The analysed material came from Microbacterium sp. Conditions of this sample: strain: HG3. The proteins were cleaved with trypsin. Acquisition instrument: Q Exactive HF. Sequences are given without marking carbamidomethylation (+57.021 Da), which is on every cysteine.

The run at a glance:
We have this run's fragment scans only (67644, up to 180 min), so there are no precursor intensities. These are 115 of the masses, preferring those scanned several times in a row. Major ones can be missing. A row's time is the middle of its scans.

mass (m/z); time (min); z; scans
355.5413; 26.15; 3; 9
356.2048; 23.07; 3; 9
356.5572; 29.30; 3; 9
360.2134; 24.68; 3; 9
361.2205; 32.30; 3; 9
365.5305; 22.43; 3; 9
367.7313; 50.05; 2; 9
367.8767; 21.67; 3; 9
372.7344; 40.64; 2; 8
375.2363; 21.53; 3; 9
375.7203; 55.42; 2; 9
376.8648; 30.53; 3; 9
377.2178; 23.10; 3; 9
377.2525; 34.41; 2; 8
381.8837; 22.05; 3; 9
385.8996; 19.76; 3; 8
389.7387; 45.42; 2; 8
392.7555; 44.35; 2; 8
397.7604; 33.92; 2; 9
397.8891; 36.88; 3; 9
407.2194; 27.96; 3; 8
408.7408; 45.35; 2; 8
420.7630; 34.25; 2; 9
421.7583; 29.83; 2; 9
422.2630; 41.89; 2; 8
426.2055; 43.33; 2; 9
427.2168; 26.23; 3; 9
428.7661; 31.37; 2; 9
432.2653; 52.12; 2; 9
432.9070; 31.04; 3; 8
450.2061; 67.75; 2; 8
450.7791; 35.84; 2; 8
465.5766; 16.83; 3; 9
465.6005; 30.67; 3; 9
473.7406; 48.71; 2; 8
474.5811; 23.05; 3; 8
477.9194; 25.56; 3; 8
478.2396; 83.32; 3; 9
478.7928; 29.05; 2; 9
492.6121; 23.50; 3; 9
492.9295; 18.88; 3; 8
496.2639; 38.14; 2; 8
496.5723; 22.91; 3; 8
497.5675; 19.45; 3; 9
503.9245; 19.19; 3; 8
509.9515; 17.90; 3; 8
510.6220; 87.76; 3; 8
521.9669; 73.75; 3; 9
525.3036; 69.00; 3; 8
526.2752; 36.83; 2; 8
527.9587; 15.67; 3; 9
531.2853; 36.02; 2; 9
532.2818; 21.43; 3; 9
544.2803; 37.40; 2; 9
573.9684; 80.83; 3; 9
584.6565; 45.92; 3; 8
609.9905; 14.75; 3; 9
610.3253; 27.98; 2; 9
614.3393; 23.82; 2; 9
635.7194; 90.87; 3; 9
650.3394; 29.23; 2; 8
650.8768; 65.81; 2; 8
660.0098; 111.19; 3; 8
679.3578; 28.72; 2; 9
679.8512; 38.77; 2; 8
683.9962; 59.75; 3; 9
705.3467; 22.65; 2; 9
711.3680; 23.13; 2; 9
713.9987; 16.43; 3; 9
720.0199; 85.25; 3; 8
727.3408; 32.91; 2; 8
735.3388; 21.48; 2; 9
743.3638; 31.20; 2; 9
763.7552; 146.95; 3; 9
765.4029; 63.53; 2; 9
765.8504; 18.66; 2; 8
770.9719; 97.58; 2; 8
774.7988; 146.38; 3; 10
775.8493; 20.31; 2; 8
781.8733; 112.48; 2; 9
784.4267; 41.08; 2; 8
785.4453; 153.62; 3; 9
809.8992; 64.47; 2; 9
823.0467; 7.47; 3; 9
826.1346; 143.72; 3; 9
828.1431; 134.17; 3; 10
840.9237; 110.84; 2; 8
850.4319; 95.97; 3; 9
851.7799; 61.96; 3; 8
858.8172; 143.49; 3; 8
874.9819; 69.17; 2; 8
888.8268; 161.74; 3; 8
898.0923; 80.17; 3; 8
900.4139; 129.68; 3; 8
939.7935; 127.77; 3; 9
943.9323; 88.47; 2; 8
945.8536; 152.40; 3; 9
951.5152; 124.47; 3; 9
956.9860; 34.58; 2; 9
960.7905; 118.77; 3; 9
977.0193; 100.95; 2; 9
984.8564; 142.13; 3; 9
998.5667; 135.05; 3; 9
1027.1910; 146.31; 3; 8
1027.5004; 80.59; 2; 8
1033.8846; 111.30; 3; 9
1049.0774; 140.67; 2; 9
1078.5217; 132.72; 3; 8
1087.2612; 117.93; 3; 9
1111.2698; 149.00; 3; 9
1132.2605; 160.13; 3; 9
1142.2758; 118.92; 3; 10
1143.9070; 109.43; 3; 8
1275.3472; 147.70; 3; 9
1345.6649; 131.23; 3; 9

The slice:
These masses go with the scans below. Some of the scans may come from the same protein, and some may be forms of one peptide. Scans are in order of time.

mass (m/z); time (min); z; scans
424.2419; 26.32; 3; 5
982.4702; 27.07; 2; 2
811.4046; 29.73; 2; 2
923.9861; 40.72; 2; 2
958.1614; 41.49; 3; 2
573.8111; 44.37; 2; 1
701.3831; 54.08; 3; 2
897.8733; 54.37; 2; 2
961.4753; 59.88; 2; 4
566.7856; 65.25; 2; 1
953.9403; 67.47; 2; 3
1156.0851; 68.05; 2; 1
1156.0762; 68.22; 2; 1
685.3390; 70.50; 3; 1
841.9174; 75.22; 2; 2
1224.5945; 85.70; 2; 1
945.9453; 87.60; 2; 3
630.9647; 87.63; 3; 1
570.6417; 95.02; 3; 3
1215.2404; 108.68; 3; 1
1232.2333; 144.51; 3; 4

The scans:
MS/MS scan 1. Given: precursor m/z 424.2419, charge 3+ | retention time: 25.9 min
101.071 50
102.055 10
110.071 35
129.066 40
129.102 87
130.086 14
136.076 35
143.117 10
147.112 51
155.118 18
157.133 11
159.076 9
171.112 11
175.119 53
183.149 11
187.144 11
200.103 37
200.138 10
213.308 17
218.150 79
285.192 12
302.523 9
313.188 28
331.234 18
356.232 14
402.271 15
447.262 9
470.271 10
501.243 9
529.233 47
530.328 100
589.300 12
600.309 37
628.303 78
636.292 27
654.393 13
Peaks accounted for:
147.11 y1 +K
218.15 y2 +A
331.23 y3 +I
402.27 y4 +A
530.33 y6 +GA
129.07 b2 +GA
529.23 b5 +DRE
628.30 b6 +V
129.10 y1-H2O
130.09 y1-NH3
200.14 y2-H2O
101.07 a2
501.24 a5
600.31 a6
143.12 internal-LG-CO
171.11 internal-LG
200.10 internal-GAA
313.19 internal-LGAA
102.06 imm(E)
Leading candidate: GADREVLGAAIAK
Confidence: secure, 99%
Other candidates: none
From: Putative NAD(P)H nitroreductase (ydjA, A0A4Y4B1I1, Microbacterium maritypicum)

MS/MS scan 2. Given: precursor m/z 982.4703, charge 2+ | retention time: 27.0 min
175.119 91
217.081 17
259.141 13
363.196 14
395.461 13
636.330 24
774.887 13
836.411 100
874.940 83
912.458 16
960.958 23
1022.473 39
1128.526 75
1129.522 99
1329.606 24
Peaks accounted for:
175.12 y1 +R
363.20 y3 +ST
636.33 y6 +TTA
836.41 y8 +AE
1022.47 y10 +AD
217.08 b2 +TD
1128.53 b11
259.14 y2-NH3
1129.52 b11 iso1
Leading candidate: TDAEAGQLRADAETTASTR
Confidence: probable, 90%
Other candidates: none
From: UPF0182 protein F6W70_05645 (F6W70_05645, A0AAD3ZZE3, Microbacterium maritypicum)

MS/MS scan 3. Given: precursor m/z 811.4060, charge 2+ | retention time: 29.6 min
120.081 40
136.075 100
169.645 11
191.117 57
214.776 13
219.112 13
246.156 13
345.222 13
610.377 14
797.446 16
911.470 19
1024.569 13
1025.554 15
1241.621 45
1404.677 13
Peaks accounted for:
246.16 y2 +AR
345.22 y3 +V
610.38 y5 +HK
911.47 y8 +DDA
219.11 b2 +AF
191.12 a2
120.08 imm(F)
136.08 imm(Y)
Leading candidate: AFYSELDDAHKVAR
Confidence: probable, 90%
Other candidates: none

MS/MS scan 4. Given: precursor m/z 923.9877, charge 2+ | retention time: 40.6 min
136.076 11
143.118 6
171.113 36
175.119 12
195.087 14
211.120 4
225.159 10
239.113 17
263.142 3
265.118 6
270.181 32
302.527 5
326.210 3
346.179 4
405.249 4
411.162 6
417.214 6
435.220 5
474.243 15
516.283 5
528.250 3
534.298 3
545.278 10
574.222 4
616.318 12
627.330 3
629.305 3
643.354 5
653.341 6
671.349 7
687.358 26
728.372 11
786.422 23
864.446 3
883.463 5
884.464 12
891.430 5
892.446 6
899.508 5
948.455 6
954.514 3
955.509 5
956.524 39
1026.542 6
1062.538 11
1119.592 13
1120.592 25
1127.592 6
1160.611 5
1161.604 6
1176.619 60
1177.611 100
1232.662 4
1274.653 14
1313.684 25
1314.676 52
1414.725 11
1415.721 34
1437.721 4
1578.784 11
Peaks accounted for:
175.12 y1 +R
417.21 y3 +NQ
474.24 y4 +G
545.28 y5 +A
616.32 y6 +A
687.36 y7 +A
786.42 y8 +V
899.51 y9 +L
956.52 y10 +G
1119.59 y11 +Y
1176.62 y12 +G
1313.68 y13 +H
1414.73 y14 +T
171.11 b2 +VA
270.18 b3 +V
534.30 b5 +YT
671.35 b6 +H
728.37 b7 +G
891.43 b8 +Y
948.46 b9 +G
1160.61 b11 +LV
528.25 y5-NH3
516.28 b5-H2O
653.34 b6-H2O
143.12 a2
643.35 a6
195.09 internal-HG
211.12 internal-TH-CO
239.11 internal-TH
265.12 internal-YT
136.08 imm(Y)
Leading candidate: VAVYTHGYGLVAAAGNQR
Confidence: probable, 90%
Other candidates: none
From: UPF0182 protein F6W70_05645 (F6W70_05645, A0AAD3ZZE3, Microbacterium maritypicum)

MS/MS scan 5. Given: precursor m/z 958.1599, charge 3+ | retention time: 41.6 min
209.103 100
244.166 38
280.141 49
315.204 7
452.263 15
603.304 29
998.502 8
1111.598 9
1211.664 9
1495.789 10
Peaks accounted for:
244.17 y2 +PK
315.20 y3 +A
452.26 y4 +H
998.50 y9
1111.60 y10 +I
1495.79 y14
209.10 b2 +AH
280.14 b3 +A
603.30 b6 +SHV
Leading candidate: AHASHVATLHTNHGDIVINLFGDHAPK
Confidence: probable, 90%
Other candidates: none
From: Peptidylprolyl isomerase (NMQ05_00110, A0ACD4B5Z3, Microbacterium maritypicum)

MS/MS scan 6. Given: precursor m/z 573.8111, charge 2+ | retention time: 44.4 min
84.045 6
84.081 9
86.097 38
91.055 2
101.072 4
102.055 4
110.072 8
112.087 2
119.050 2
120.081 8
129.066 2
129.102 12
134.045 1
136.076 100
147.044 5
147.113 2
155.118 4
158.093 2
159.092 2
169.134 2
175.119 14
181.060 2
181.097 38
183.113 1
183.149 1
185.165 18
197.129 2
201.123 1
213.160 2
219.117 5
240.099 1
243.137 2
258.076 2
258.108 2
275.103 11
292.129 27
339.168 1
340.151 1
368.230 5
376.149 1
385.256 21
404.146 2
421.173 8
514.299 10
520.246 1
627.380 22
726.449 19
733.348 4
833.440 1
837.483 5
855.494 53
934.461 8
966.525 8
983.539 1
Peaks accounted for:
175.12 y1 +R
385.26 y3 +PL
514.30 y4 +E
627.38 y5 +I
726.45 y6 +V
855.49 y7 +E
292.13 b2 +YQ
421.17 b3 +E
520.25 b4 +V
158.09 y1-NH3
368.23 y3-NH3
837.48 y7-H2O
966.53 y8-NH3
275.10 b2-NH3
404.15 b3-NH3
185.17 internal-VI-CO
213.16 internal-VI
240.10 internal-QE-H2O
258.11 internal-QE
84.05 imm(E-H2O)
86.10 imm(L/I)
101.07 imm(Q)
102.06 imm(E)
112.09 imm(R-NH3)
136.08 imm(Y)
Leading candidate: YQEVIEPLR
Confidence: secure, 99%
Other candidates: none
From: UPF0182 protein F6W70_05645 (F6W70_05645, A0AAD3ZZE3, Microbacterium maritypicum)

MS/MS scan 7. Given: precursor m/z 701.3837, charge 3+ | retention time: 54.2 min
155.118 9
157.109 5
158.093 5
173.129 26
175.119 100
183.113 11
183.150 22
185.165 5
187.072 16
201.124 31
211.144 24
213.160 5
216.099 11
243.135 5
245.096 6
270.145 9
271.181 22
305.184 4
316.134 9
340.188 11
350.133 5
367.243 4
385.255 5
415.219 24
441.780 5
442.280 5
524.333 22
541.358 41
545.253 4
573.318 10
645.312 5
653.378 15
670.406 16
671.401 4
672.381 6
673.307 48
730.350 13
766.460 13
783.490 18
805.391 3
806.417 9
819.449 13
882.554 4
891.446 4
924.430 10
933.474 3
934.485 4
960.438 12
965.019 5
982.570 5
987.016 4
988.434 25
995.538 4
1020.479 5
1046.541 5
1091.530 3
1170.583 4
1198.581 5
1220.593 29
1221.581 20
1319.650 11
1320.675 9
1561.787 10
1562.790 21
Peaks accounted for:
175.12 y1 +R
541.36 y4 +PLR
271.18 y4^2
670.41 y5 +E
783.49 y6 +I
882.55 y7 +V
441.78 y7^2
201.12 b2 +LS
1220.59 b10
1319.65 b11 +V
1561.79 b13 +IE
157.11 y1-H2O
158.09 y1-NH3
524.33 y4-NH3
653.38 y5-NH3
766.46 y6-NH3
183.11 b2-H2O
270.15 b3-H2O
173.13 a2
183.15 internal-PL-CO
185.17 internal-VI-CO
211.14 internal-PL
213.16 internal-VI
216.10 internal-SQ
243.14 internal-IE
340.19 internal-IEP
367.24 internal-PLR
442.28 y7^2 iso1
Leading candidate: LSSQLDRYQEVIEPLRR
Confidence: probable, 90%
Other candidates: none
From: UPF0182 protein F6W70_05645 (F6W70_05645, A0AAD3ZZE3, Microbacterium maritypicum)

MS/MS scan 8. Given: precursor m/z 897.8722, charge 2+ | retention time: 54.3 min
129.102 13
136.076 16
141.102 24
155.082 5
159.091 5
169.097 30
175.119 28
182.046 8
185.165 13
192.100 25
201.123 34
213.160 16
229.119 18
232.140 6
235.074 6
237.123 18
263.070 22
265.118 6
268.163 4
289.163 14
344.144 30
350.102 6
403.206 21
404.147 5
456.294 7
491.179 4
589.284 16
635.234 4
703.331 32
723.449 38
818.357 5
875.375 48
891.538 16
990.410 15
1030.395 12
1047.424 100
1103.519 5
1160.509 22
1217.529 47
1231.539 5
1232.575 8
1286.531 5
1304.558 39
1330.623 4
Peaks accounted for:
175.12 y1 +R
289.16 y2 +N
403.21 y3 +N
589.28 y4 +W
703.33 y5 +N
818.36 y6 +D
875.38 y7 +G
990.41 y8 +D
1047.42 y9 +G
1160.51 y10 +L
1217.53 y11 +G
1304.56 y12 +S
229.12 b2 +DL
344.14 b3 +D
491.18 b4 +M(ox)
635.23 b6 +SG
1030.40 y9-NH3
201.12 a2
235.07 internal-M(ox)S
263.07 internal-DM(ox)
350.10 internal-DM(ox)S
159.09 imm(W)
Leading candidate: DLDM(ox)SGLGDGDNWNNR
Confidence: secure, 99%
Other candidates: none
From: UPF0182 protein F6W70_05645 (F6W70_05645, A0AAD3ZZE3, Microbacterium maritypicum)

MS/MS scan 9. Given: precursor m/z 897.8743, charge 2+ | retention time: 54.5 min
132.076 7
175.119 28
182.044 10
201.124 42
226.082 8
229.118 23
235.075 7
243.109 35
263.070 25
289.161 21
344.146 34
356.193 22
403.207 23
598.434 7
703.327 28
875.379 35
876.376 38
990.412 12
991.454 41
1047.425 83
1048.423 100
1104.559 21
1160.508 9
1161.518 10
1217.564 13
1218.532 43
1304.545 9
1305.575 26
The same precursor as scan 8 and at about the same time. Recurring here: that scan's y2, y3, y5, y7, y8, y9, y10 and y12.
Peaks accounted for:
175.12 y1 +R
289.16 y2 +N
403.21 y3 +N
703.33 y5 +NW
875.38 y7 +GD
990.41 y8 +D
1047.43 y9 +G
1160.51 y10 +L
1304.55 y12 +SG
229.12 b2 +DL
344.15 b3 +D
201.12 a2
235.08 internal-M(ox)S
263.07 internal-DM(ox)
876.38 y7 iso1
1048.42 y9 iso1
1161.52 y10 iso1
Leading candidate: DLDM(ox)SGLGDGDNWNNR
Confidence: secure, 99%
Other candidates: none
From: UPF0182 protein F6W70_05645 (F6W70_05645, A0AAD3ZZE3, Microbacterium maritypicum)

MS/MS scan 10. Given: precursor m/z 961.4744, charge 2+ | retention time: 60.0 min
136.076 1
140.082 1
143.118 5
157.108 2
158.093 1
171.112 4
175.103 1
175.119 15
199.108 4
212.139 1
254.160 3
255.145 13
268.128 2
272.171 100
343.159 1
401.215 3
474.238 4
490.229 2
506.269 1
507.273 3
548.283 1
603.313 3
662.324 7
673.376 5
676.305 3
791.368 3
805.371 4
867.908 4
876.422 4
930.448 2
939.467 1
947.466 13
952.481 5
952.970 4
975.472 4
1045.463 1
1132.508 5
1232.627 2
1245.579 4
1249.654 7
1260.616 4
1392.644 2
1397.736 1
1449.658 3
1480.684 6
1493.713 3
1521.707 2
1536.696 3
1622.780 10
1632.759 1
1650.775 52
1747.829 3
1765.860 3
Peaks accounted for:
175.12 y1 +R
272.17 y2 +P
401.22 y3 +E
548.28 y4 +F
662.32 y5 +N
791.37 y6 +E
947.47 y7 +R
876.42 y15^2
171.11 b2 +GI
975.47 b10
1260.62 b12 +RE
1650.78 b15 +NFE
1747.83 b16 +P
157.11 y1-H2O
158.09 y1-NH3
254.16 y2-H2O
255.15 y2-NH3
930.45 y7-NH3
1045.46 y8-NH3
1132.51 y9-NH3
1245.58 y10-NH3
1392.64 y11-NH3
1536.70 y13-NH3
867.91 y15-NH3^2
1632.76 b15-H2O
143.12 a2
1232.63 a12
1622.78 a15
199.11 internal-PT
343.16 internal-PTSG
490.23 internal-PTSGF
603.31 internal-PTSGFL
Leading candidate: GIPTSGFLSDRENFEPR
Confidence: secure, 99%
Other candidates: none
From: UPF0182 protein F6W70_05645 (F6W70_05645, A0AAD3ZZE3, Microbacterium maritypicum)

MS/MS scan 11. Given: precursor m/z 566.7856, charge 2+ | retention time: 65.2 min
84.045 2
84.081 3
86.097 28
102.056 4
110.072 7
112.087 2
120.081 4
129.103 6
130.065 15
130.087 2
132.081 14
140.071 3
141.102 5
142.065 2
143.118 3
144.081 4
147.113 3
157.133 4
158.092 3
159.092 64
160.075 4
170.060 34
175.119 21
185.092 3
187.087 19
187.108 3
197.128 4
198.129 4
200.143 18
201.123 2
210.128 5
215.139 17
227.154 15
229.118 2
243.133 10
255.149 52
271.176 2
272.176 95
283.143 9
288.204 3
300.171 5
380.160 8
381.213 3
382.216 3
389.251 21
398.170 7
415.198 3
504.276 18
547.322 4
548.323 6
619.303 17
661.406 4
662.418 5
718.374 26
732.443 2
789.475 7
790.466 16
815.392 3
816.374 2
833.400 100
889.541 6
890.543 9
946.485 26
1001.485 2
Peaks accounted for:
175.12 y1 +R
288.20 y2 +L
389.25 y3 +T
504.28 y4 +D
619.30 y5 +D
718.37 y6 +V
833.40 y7 +D
946.49 y8 +I
300.17 b2 +WI
415.20 b3 +D
158.09 y1-NH3
271.18 y2-NH3
815.39 y7-H2O
816.37 y7-NH3
272.18 a2
197.13 internal-TL-H2O
201.12 internal-ID-CO
215.14 internal-TL
229.12 internal-ID
86.10 imm(L/I)
112.09 imm(R-NH3)
159.09 imm(W)
Leading candidate: WIDVDDTLR
Confidence: secure, 99%
Other candidates: none
From: Pyridine nucleotide-disulfide oxidoreductase (DC432_12710, A0A2T7W9B7, Microbacterium testaceum)

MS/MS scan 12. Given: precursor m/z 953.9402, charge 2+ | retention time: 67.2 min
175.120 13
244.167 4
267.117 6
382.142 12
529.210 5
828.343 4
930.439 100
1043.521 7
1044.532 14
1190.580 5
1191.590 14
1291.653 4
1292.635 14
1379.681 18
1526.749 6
Peaks accounted for:
175.12 y1 +R
930.44 y10
1043.52 y11 +I
1190.58 y12 +F
382.14 b3 +FSM(ox)
529.21 b4 +F
Leading candidate: FSM(ox)FSTFIPNSQGAGGSR
Confidence: probable, 90%
Other candidates: none
From: UPF0182 protein F6W70_05645 (F6W70_05645, A0AAD3ZZE3, Microbacterium maritypicum)

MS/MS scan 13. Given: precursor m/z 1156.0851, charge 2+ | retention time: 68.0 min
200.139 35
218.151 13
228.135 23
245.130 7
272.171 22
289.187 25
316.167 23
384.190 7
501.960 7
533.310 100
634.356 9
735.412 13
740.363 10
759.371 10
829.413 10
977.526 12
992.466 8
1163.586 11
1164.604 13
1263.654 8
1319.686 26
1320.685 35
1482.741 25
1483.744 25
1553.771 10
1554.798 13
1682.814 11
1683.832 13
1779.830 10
Peaks accounted for:
218.15 y2 +AK
289.19 y3 +A
533.31 y5 +PF
634.36 y6 +T
735.41 y7 +T
977.53 y9 +LE
1163.59 y11 +AD
1319.69 y13 +GV
1482.74 y14 +Y
1553.77 y15 +A
1682.81 y16 +E
228.14 b2 +NI
829.41 b8
992.47 b9 +Y
740.36 b7-H2O
200.14 a2
245.13 internal-PF
316.17 internal-PFA
1320.69 y13 iso1
1483.74 y14 iso1
Leading candidate: NIDGTKEAYGVADLETTPFAAK
Confidence: probable, 90%
Other candidates: none
From: UPF0182 protein F6W70_05645 (F6W70_05645, A0AAD3ZZE3, Microbacterium maritypicum)

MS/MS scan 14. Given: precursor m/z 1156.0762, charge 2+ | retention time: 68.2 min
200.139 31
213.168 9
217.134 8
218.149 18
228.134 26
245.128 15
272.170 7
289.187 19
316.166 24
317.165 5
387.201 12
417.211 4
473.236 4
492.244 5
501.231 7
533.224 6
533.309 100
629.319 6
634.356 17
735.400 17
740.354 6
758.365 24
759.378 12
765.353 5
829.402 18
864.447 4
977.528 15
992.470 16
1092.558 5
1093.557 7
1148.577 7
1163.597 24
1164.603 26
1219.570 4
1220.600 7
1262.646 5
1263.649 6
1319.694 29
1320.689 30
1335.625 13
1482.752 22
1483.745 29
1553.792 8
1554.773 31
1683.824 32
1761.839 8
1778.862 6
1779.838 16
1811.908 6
The same precursor as scan 13 and at about the same time. Recurring here: scan 13's y5, y6, y7, y9, y11, y13, y14 and y15.
Peaks accounted for:
218.15 y2 +AK
289.19 y3 +A
533.31 y5 +PF
634.36 y6 +T
735.40 y7 +T
864.45 y8 +E
977.53 y9 +L
1092.56 y10 +D
1163.60 y11 +A
1262.65 y12 +V
1319.69 y13 +G
1482.75 y14 +Y
1553.79 y15 +A
228.13 b2 +NI
501.23 b5 +DGT
629.32 b6 +K
758.37 b7 +E
829.40 b8 +A
992.47 b9 +Y
1148.58 b11 +GV
1778.86 b17
740.35 b7-H2O
1761.84 b17-NH3
200.14 a2
473.24 a5
217.13 internal-PF-CO
245.13 internal-PF
316.17 internal-PFA
387.20 internal-PFAA
417.21 internal-TPFA
492.24 internal-KEAY
1164.60 y11 iso1
1263.65 y12 iso1
1320.69 y13 iso1
1483.75 y14 iso1
Leading candidate: NIDGTKEAYGVADLETTPFAAK
Confidence: secure, 99%
Other candidates: none
From: UPF0182 protein F6W70_05645 (F6W70_05645, A0AAD3ZZE3, Microbacterium maritypicum)

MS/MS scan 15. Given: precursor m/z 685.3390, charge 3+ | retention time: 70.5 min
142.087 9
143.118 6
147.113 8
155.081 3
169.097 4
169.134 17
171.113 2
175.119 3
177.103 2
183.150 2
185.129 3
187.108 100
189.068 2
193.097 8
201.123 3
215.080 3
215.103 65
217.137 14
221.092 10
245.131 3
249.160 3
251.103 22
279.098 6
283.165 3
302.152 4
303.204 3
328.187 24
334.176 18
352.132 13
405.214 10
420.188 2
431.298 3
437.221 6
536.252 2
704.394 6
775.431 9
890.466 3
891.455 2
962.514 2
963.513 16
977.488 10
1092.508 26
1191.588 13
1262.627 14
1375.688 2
Peaks accounted for:
147.11 y1 +K
303.20 y3 +GV
431.30 y4 +K
704.39 y7 +GSE
775.43 y8 +A
890.47 y9 +D
977.49 y10 +S
1092.51 y11 +D
1191.59 y12 +V
1262.63 y13 +A
215.10 b2 +DV
328.19 b3 +L
437.22 y9-NH3^2
187.11 a2
143.12 internal-AV-CO
171.11 internal-AV
185.13 internal-LA
189.07 internal-MG
193.10 internal-GY-CO
217.14 internal-LM-CO
221.09 internal-GY
245.13 internal-LM
302.15 internal-LMG
334.18 internal-GYL
352.13 internal-MGY
405.21 internal-GYLA
Leading candidate: DVLMGYLAVDSDAGSEKGVK
Confidence: secure, 99%
Other candidates: none
From: UPF0182 protein F6W70_05645 (F6W70_05645, A0AAD3ZZE3, Microbacterium maritypicum)

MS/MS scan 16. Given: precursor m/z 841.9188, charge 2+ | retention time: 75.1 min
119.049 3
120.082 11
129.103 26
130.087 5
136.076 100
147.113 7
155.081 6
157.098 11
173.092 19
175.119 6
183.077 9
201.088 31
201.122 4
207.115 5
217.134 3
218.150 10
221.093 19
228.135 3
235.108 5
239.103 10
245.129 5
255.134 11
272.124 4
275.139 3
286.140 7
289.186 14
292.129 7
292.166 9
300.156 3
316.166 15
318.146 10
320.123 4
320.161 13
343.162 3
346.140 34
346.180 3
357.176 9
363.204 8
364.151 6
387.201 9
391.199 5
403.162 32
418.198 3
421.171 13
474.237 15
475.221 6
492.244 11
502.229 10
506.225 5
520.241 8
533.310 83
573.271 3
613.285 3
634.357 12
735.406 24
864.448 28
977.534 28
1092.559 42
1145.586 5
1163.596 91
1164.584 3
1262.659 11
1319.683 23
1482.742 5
Compared with scan 14, the neutral mass is about 628.31 Da lighter. Recurring here: that scan's y7, y8, y9, y10, y11, y12, y13 and y14. Moved by the same mass: scan 14's b8 to 201.09 (b2 here), b9 to 364.15 (b3 here).
Peaks accounted for:
147.11 y1 +K
218.15 y2 +A
289.19 y3 +A
533.31 y5 +PF
634.36 y6 +T
735.41 y7 +T
864.45 y8 +E
977.53 y9 +L
1092.56 y10 +D
1163.60 y11 +A
1262.66 y12 +V
1319.68 y13 +G
1482.74 y14 +Y
201.09 b2 +EA
364.15 b3 +Y
421.17 b4 +G
520.24 b5 +V
129.10 y1-H2O
130.09 y1-NH3
201.12 y2-NH3
1145.59 y11-H2O
183.08 b2-H2O
346.14 b3-H2O
403.16 b4-H2O
502.23 b5-H2O
573.27 b6-H2O
173.09 a2
492.24 a5
157.10 internal-GV
207.12 internal-AY-CO
217.13 internal-PF-CO
221.09 internal-YG
228.14 internal-GVA
235.11 internal-AY
245.13 internal-PF
286.14 internal-VAD
292.13 internal-AYG
300.16 internal-ADL
316.17 internal-PFA
320.16 internal-YGV
343.16 internal-GVAD
387.20 internal-PFAA
391.20 internal-AYGV
120.08 imm(F)
136.08 imm(Y)
Leading candidate: EAYGVADLETTPFAAK
Confidence: secure, 99%
Other candidates: none
From: UPF0182 protein F6W70_05645 (F6W70_05645, A0AAD3ZZE3, Microbacterium maritypicum)

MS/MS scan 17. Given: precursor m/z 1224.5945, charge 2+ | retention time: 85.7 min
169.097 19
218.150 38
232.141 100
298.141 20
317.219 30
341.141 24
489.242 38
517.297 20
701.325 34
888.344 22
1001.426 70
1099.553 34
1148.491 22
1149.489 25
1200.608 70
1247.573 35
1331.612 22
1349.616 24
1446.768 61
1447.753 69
Peaks accounted for:
218.15 y2 +AK
317.22 y3 +V
517.30 y5 +AE
1099.55 y10
1200.61 y11 +T
1446.77 y13 +FV
888.34 b8
1001.43 b9 +L
1148.49 b10 +F
1247.57 b11 +V
1331.61 b12-NH3
1149.49 b10 iso1
Leading candidate: GFTQDDSHLFVTPDQLEAEVAK via the M+1 peak
Confidence: probable, 90%
Other candidates: none

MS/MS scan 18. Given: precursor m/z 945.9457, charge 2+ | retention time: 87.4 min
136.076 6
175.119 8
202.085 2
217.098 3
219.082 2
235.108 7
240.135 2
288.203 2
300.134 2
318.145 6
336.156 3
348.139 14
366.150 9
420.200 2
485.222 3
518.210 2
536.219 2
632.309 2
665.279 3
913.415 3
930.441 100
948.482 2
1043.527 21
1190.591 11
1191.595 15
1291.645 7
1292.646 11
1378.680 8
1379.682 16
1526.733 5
Against scan 12, the neutral mass is about 15.99 Da lighter. Shared peaks include that scan's y1, y10, y11 and y12. Shifted by that mass: that scan's b3 to 366.15.
Peaks accounted for:
175.12 y1 +R
632.31 y7
930.44 y10 +PNS
1043.53 y11 +I
1190.59 y12 +F
1291.65 y13 +T
1378.68 y14 +S
235.11 b2 +FS
366.15 b3 +M
913.42 y10-NH3
217.10 b2-H2O
348.14 b3-H2O
202.09 internal-NS
219.08 internal-SM
318.15 internal-FST-H2O
336.16 internal-FST
1191.60 y12 iso1
1292.65 y13 iso1
Leading candidate: FSMFSTFIPNSQGAGGSR
Confidence: secure, 99%
Other candidates: none
From: UPF0182 protein F6W70_05645 (F6W70_05645, A0AAD3ZZE3, Microbacterium maritypicum)

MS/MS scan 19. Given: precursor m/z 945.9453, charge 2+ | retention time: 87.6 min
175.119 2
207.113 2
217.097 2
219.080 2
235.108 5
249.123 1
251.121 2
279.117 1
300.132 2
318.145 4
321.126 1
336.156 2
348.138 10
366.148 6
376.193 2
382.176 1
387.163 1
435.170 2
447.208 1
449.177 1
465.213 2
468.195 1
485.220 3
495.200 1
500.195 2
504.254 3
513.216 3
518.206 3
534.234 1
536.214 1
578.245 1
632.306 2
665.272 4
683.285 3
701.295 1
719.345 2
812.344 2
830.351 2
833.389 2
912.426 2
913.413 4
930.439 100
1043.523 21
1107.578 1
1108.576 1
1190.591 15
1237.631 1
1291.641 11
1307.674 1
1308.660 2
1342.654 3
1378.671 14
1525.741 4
The same precursor as scan 18 and at about the same time. Shared peaks include that scan's b3, y1, y7, y10, y11, y12, y13 and y14.
Peaks accounted for:
175.12 y1 +R
376.19 y4 +GGS
504.25 y6 +GA
632.31 y7 +Q
719.35 y8 +S
833.39 y9 +N
930.44 y10 +P
1043.52 y11 +I
1190.59 y12 +F
1291.64 y13 +T
1378.67 y14 +S
1525.74 y15 +F
235.11 b2 +FS
366.15 b3 +M
513.22 b4 +F
701.30 b6 +ST
912.43 y10-H2O
913.41 y10-NH3
217.10 b2-H2O
348.14 b3-H2O
683.29 b6-H2O
830.35 b7-H2O
207.11 a2
485.22 a4
219.08 internal-SM
249.12 internal-TF
251.12 internal-MF-CO
279.12 internal-MF
318.15 internal-FST-H2O
336.16 internal-FST
387.16 internal-NSQG
Leading candidate: FSMFSTFIPNSQGAGGSR
Confidence: secure, 99%
Other candidates: none
From: UPF0182 protein F6W70_05645 (F6W70_05645, A0AAD3ZZE3, Microbacterium maritypicum)

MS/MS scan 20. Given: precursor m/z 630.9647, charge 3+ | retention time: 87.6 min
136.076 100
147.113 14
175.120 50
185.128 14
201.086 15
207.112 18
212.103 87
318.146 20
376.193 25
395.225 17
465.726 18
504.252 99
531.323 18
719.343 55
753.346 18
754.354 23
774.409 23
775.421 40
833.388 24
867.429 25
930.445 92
The same neutral mass as scan 19, at another charge and at about the same time. The peaks in common include that scan's y1, y4, y6, y8, y9 and y10.
Peaks accounted for:
175.12 y1 +R
376.19 y4 +GGS
504.25 y6 +GA
719.34 y8 +SQ
833.39 y9 +N
930.45 y10 +P
465.73 y10^2
754.35 y15-H2O^2
207.11 a2
212.10 internal-PN
Leading candidate: FSMFSTFIPNSQGAGGSR
Confidence: probable, 90%
Other candidates: none
From: UPF0182 protein F6W70_05645 (F6W70_05645, A0AAD3ZZE3, Microbacterium maritypicum)

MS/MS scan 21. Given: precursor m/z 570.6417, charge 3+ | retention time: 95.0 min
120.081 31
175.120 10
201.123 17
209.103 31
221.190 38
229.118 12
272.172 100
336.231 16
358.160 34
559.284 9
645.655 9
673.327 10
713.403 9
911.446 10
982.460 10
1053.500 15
Peaks accounted for:
175.12 y1 +R
272.17 y2 +P
713.40 y6
201.12 b3^2 +LRM
Leading candidate: LRMLDPEAAARVDPR
Confidence: probable, 90%
Other candidates: none
From: tRNA (Adenosine(37)-N6)-dimethylallyltransferase MiaA (miaA, A0ACD4B1X6, Microbacterium maritypicum)

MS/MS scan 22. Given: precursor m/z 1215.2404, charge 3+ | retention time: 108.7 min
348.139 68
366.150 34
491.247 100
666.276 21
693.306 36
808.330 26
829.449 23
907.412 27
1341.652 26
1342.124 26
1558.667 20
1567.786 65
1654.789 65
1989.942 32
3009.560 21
Peaks accounted for:
491.25 y5
693.31 y7 +SD
808.33 y8 +D
907.41 y9 +V
1654.79 y16
366.15 b3 +FSM
348.14 b3-H2O
Leading candidate: FSMFSTFIPNSQGAGGSRDVLMGYLAVDSDAGSEK via the M+2 peak
Confidence: uncertain, 55%
Other candidates: none
From: UPF0182 protein F6W70_05645 (F6W70_05645, A0AAD3ZZE3, Microbacterium maritypicum), if the peptide is right

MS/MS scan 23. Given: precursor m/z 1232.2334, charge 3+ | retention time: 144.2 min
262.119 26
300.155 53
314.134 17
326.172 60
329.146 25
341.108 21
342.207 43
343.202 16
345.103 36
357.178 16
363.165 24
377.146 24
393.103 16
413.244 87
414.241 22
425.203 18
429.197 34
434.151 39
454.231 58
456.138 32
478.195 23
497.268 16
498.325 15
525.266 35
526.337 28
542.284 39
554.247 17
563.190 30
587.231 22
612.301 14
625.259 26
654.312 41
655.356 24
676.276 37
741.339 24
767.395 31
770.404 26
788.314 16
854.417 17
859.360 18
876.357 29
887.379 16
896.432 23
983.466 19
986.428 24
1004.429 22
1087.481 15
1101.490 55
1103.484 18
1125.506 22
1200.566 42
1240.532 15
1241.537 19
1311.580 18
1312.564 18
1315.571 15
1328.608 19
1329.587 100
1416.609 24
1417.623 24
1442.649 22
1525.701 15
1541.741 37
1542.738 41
Peaks accounted for:
434.15 y4
563.19 y5 +E
676.28 y6 +L
876.36 y8 +AE
1004.43 y9 +Q
1103.48 y10 +V
1329.59 y12 +PE
1416.61 y13 +S
342.21 b3 +LID
413.24 b4 +A
655.36 b6 +LE
770.40 b7 +D
1101.49 b10 +SED
1200.57 b11 +V
1328.61 b12 +Q
1442.65 b13 +N
1541.74 b14 +V
1312.56 y12-NH3
1311.58 b12-NH3
300.16 internal-IDA
314.13 internal-SPE
326.17 internal-PEV
329.15 internal-QAE
345.10 internal-NDD
357.18 internal-EVQ
363.17 internal-FTN
377.15 internal-NFD
429.20 internal-DALE
454.23 internal-PEVQ
478.20 internal-TNFD
525.27 internal-PEVQA
654.31 internal-PEVQAE
1417.62 y13 iso1
1542.74 b14 iso1
Leading candidate: LIDALEDSEDVQNVFTNFDLSPEVQAELENDDA
Confidence: secure, 99%
Other candidates: none

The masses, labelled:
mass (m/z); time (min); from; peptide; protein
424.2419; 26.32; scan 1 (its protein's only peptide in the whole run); GADREVLGAAIAK; ydjA (rests on one peptide)
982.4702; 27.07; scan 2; TDAEAGQLRADAETTASTR; UPF0182 protein F6W70_05645 (A0AAD3ZZE3)
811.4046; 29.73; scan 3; AFYSELDDAHKVAR; -
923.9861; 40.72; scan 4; VAVYTHGYGLVAAAGNQR; UPF0182 protein F6W70_05645 (A0AAD3ZZE3)
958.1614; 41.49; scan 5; AHASHVATLHTNHGDIVINLFGDHAPK; Peptidylprolyl isomerase (A0ACD4B5Z3)
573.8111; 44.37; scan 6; YQEVIEPLR; UPF0182 protein F6W70_05645 (A0AAD3ZZE3)
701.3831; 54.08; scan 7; LSSQLDRYQEVIEPLRR; UPF0182 protein F6W70_05645 (A0AAD3ZZE3)
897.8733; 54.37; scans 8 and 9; DLDM(ox)SGLGDGDNWNNR; UPF0182 protein F6W70_05645 (A0AAD3ZZE3)
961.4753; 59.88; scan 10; GIPTSGFLSDRENFEPR; UPF0182 protein F6W70_05645 (A0AAD3ZZE3)
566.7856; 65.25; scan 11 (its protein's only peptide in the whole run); WIDVDDTLR; Pyridine nucleotide-disulfide oxidoreductase (A0A2T7W9B7) (rests on one peptide)
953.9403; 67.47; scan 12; FSM(ox)FSTFIPNSQGAGGSR; UPF0182 protein F6W70_05645 (A0AAD3ZZE3)
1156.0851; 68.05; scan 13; NIDGTKEAYGVADLETTPFAAK; UPF0182 protein F6W70_05645 (A0AAD3ZZE3)
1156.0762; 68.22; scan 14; NIDGTKEAYGVADLETTPFAAK; UPF0182 protein F6W70_05645 (A0AAD3ZZE3)
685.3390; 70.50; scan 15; DVLMGYLAVDSDAGSEKGVK; UPF0182 protein F6W70_05645 (A0AAD3ZZE3)
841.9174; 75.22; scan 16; EAYGVADLETTPFAAK; UPF0182 protein F6W70_05645 (A0AAD3ZZE3)
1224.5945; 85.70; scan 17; GFTQDDSHLFVTPDQLEAEVAK via the M+1 peak; -
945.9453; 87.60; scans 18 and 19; FSMFSTFIPNSQGAGGSR; UPF0182 protein F6W70_05645 (A0AAD3ZZE3)
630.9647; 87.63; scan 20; FSMFSTFIPNSQGAGGSR; UPF0182 protein F6W70_05645 (A0AAD3ZZE3)
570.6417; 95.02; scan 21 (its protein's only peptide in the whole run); LRMLDPEAAARVDPR; miaA (rests on one peptide)
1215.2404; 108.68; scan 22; FSMFSTFIPNSQGAGGSRDVLMGYLAVDSDAGSEK via the M+2 peak (uncertain); UPF0182 protein F6W70_05645 (A0AAD3ZZE3), if the peptide is right
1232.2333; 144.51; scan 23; LIDALEDSEDVQNVFTNFDLSPEVQAELENDDA; -

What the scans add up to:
- Scans 2, 4, 6, 7, 8, 9, 10, 12, 13, 14, 15, 16, 18, 19 and 20: 10 peptides of UPF0182 protein F6W70_05645 (F6W70_05645, A0AAD3ZZE3, Microbacterium maritypicum). These scans cover residues 95-111, 324-364, 411-444, 456-472 and 739-776 of its 970 residues. Scan 22 may belong here too.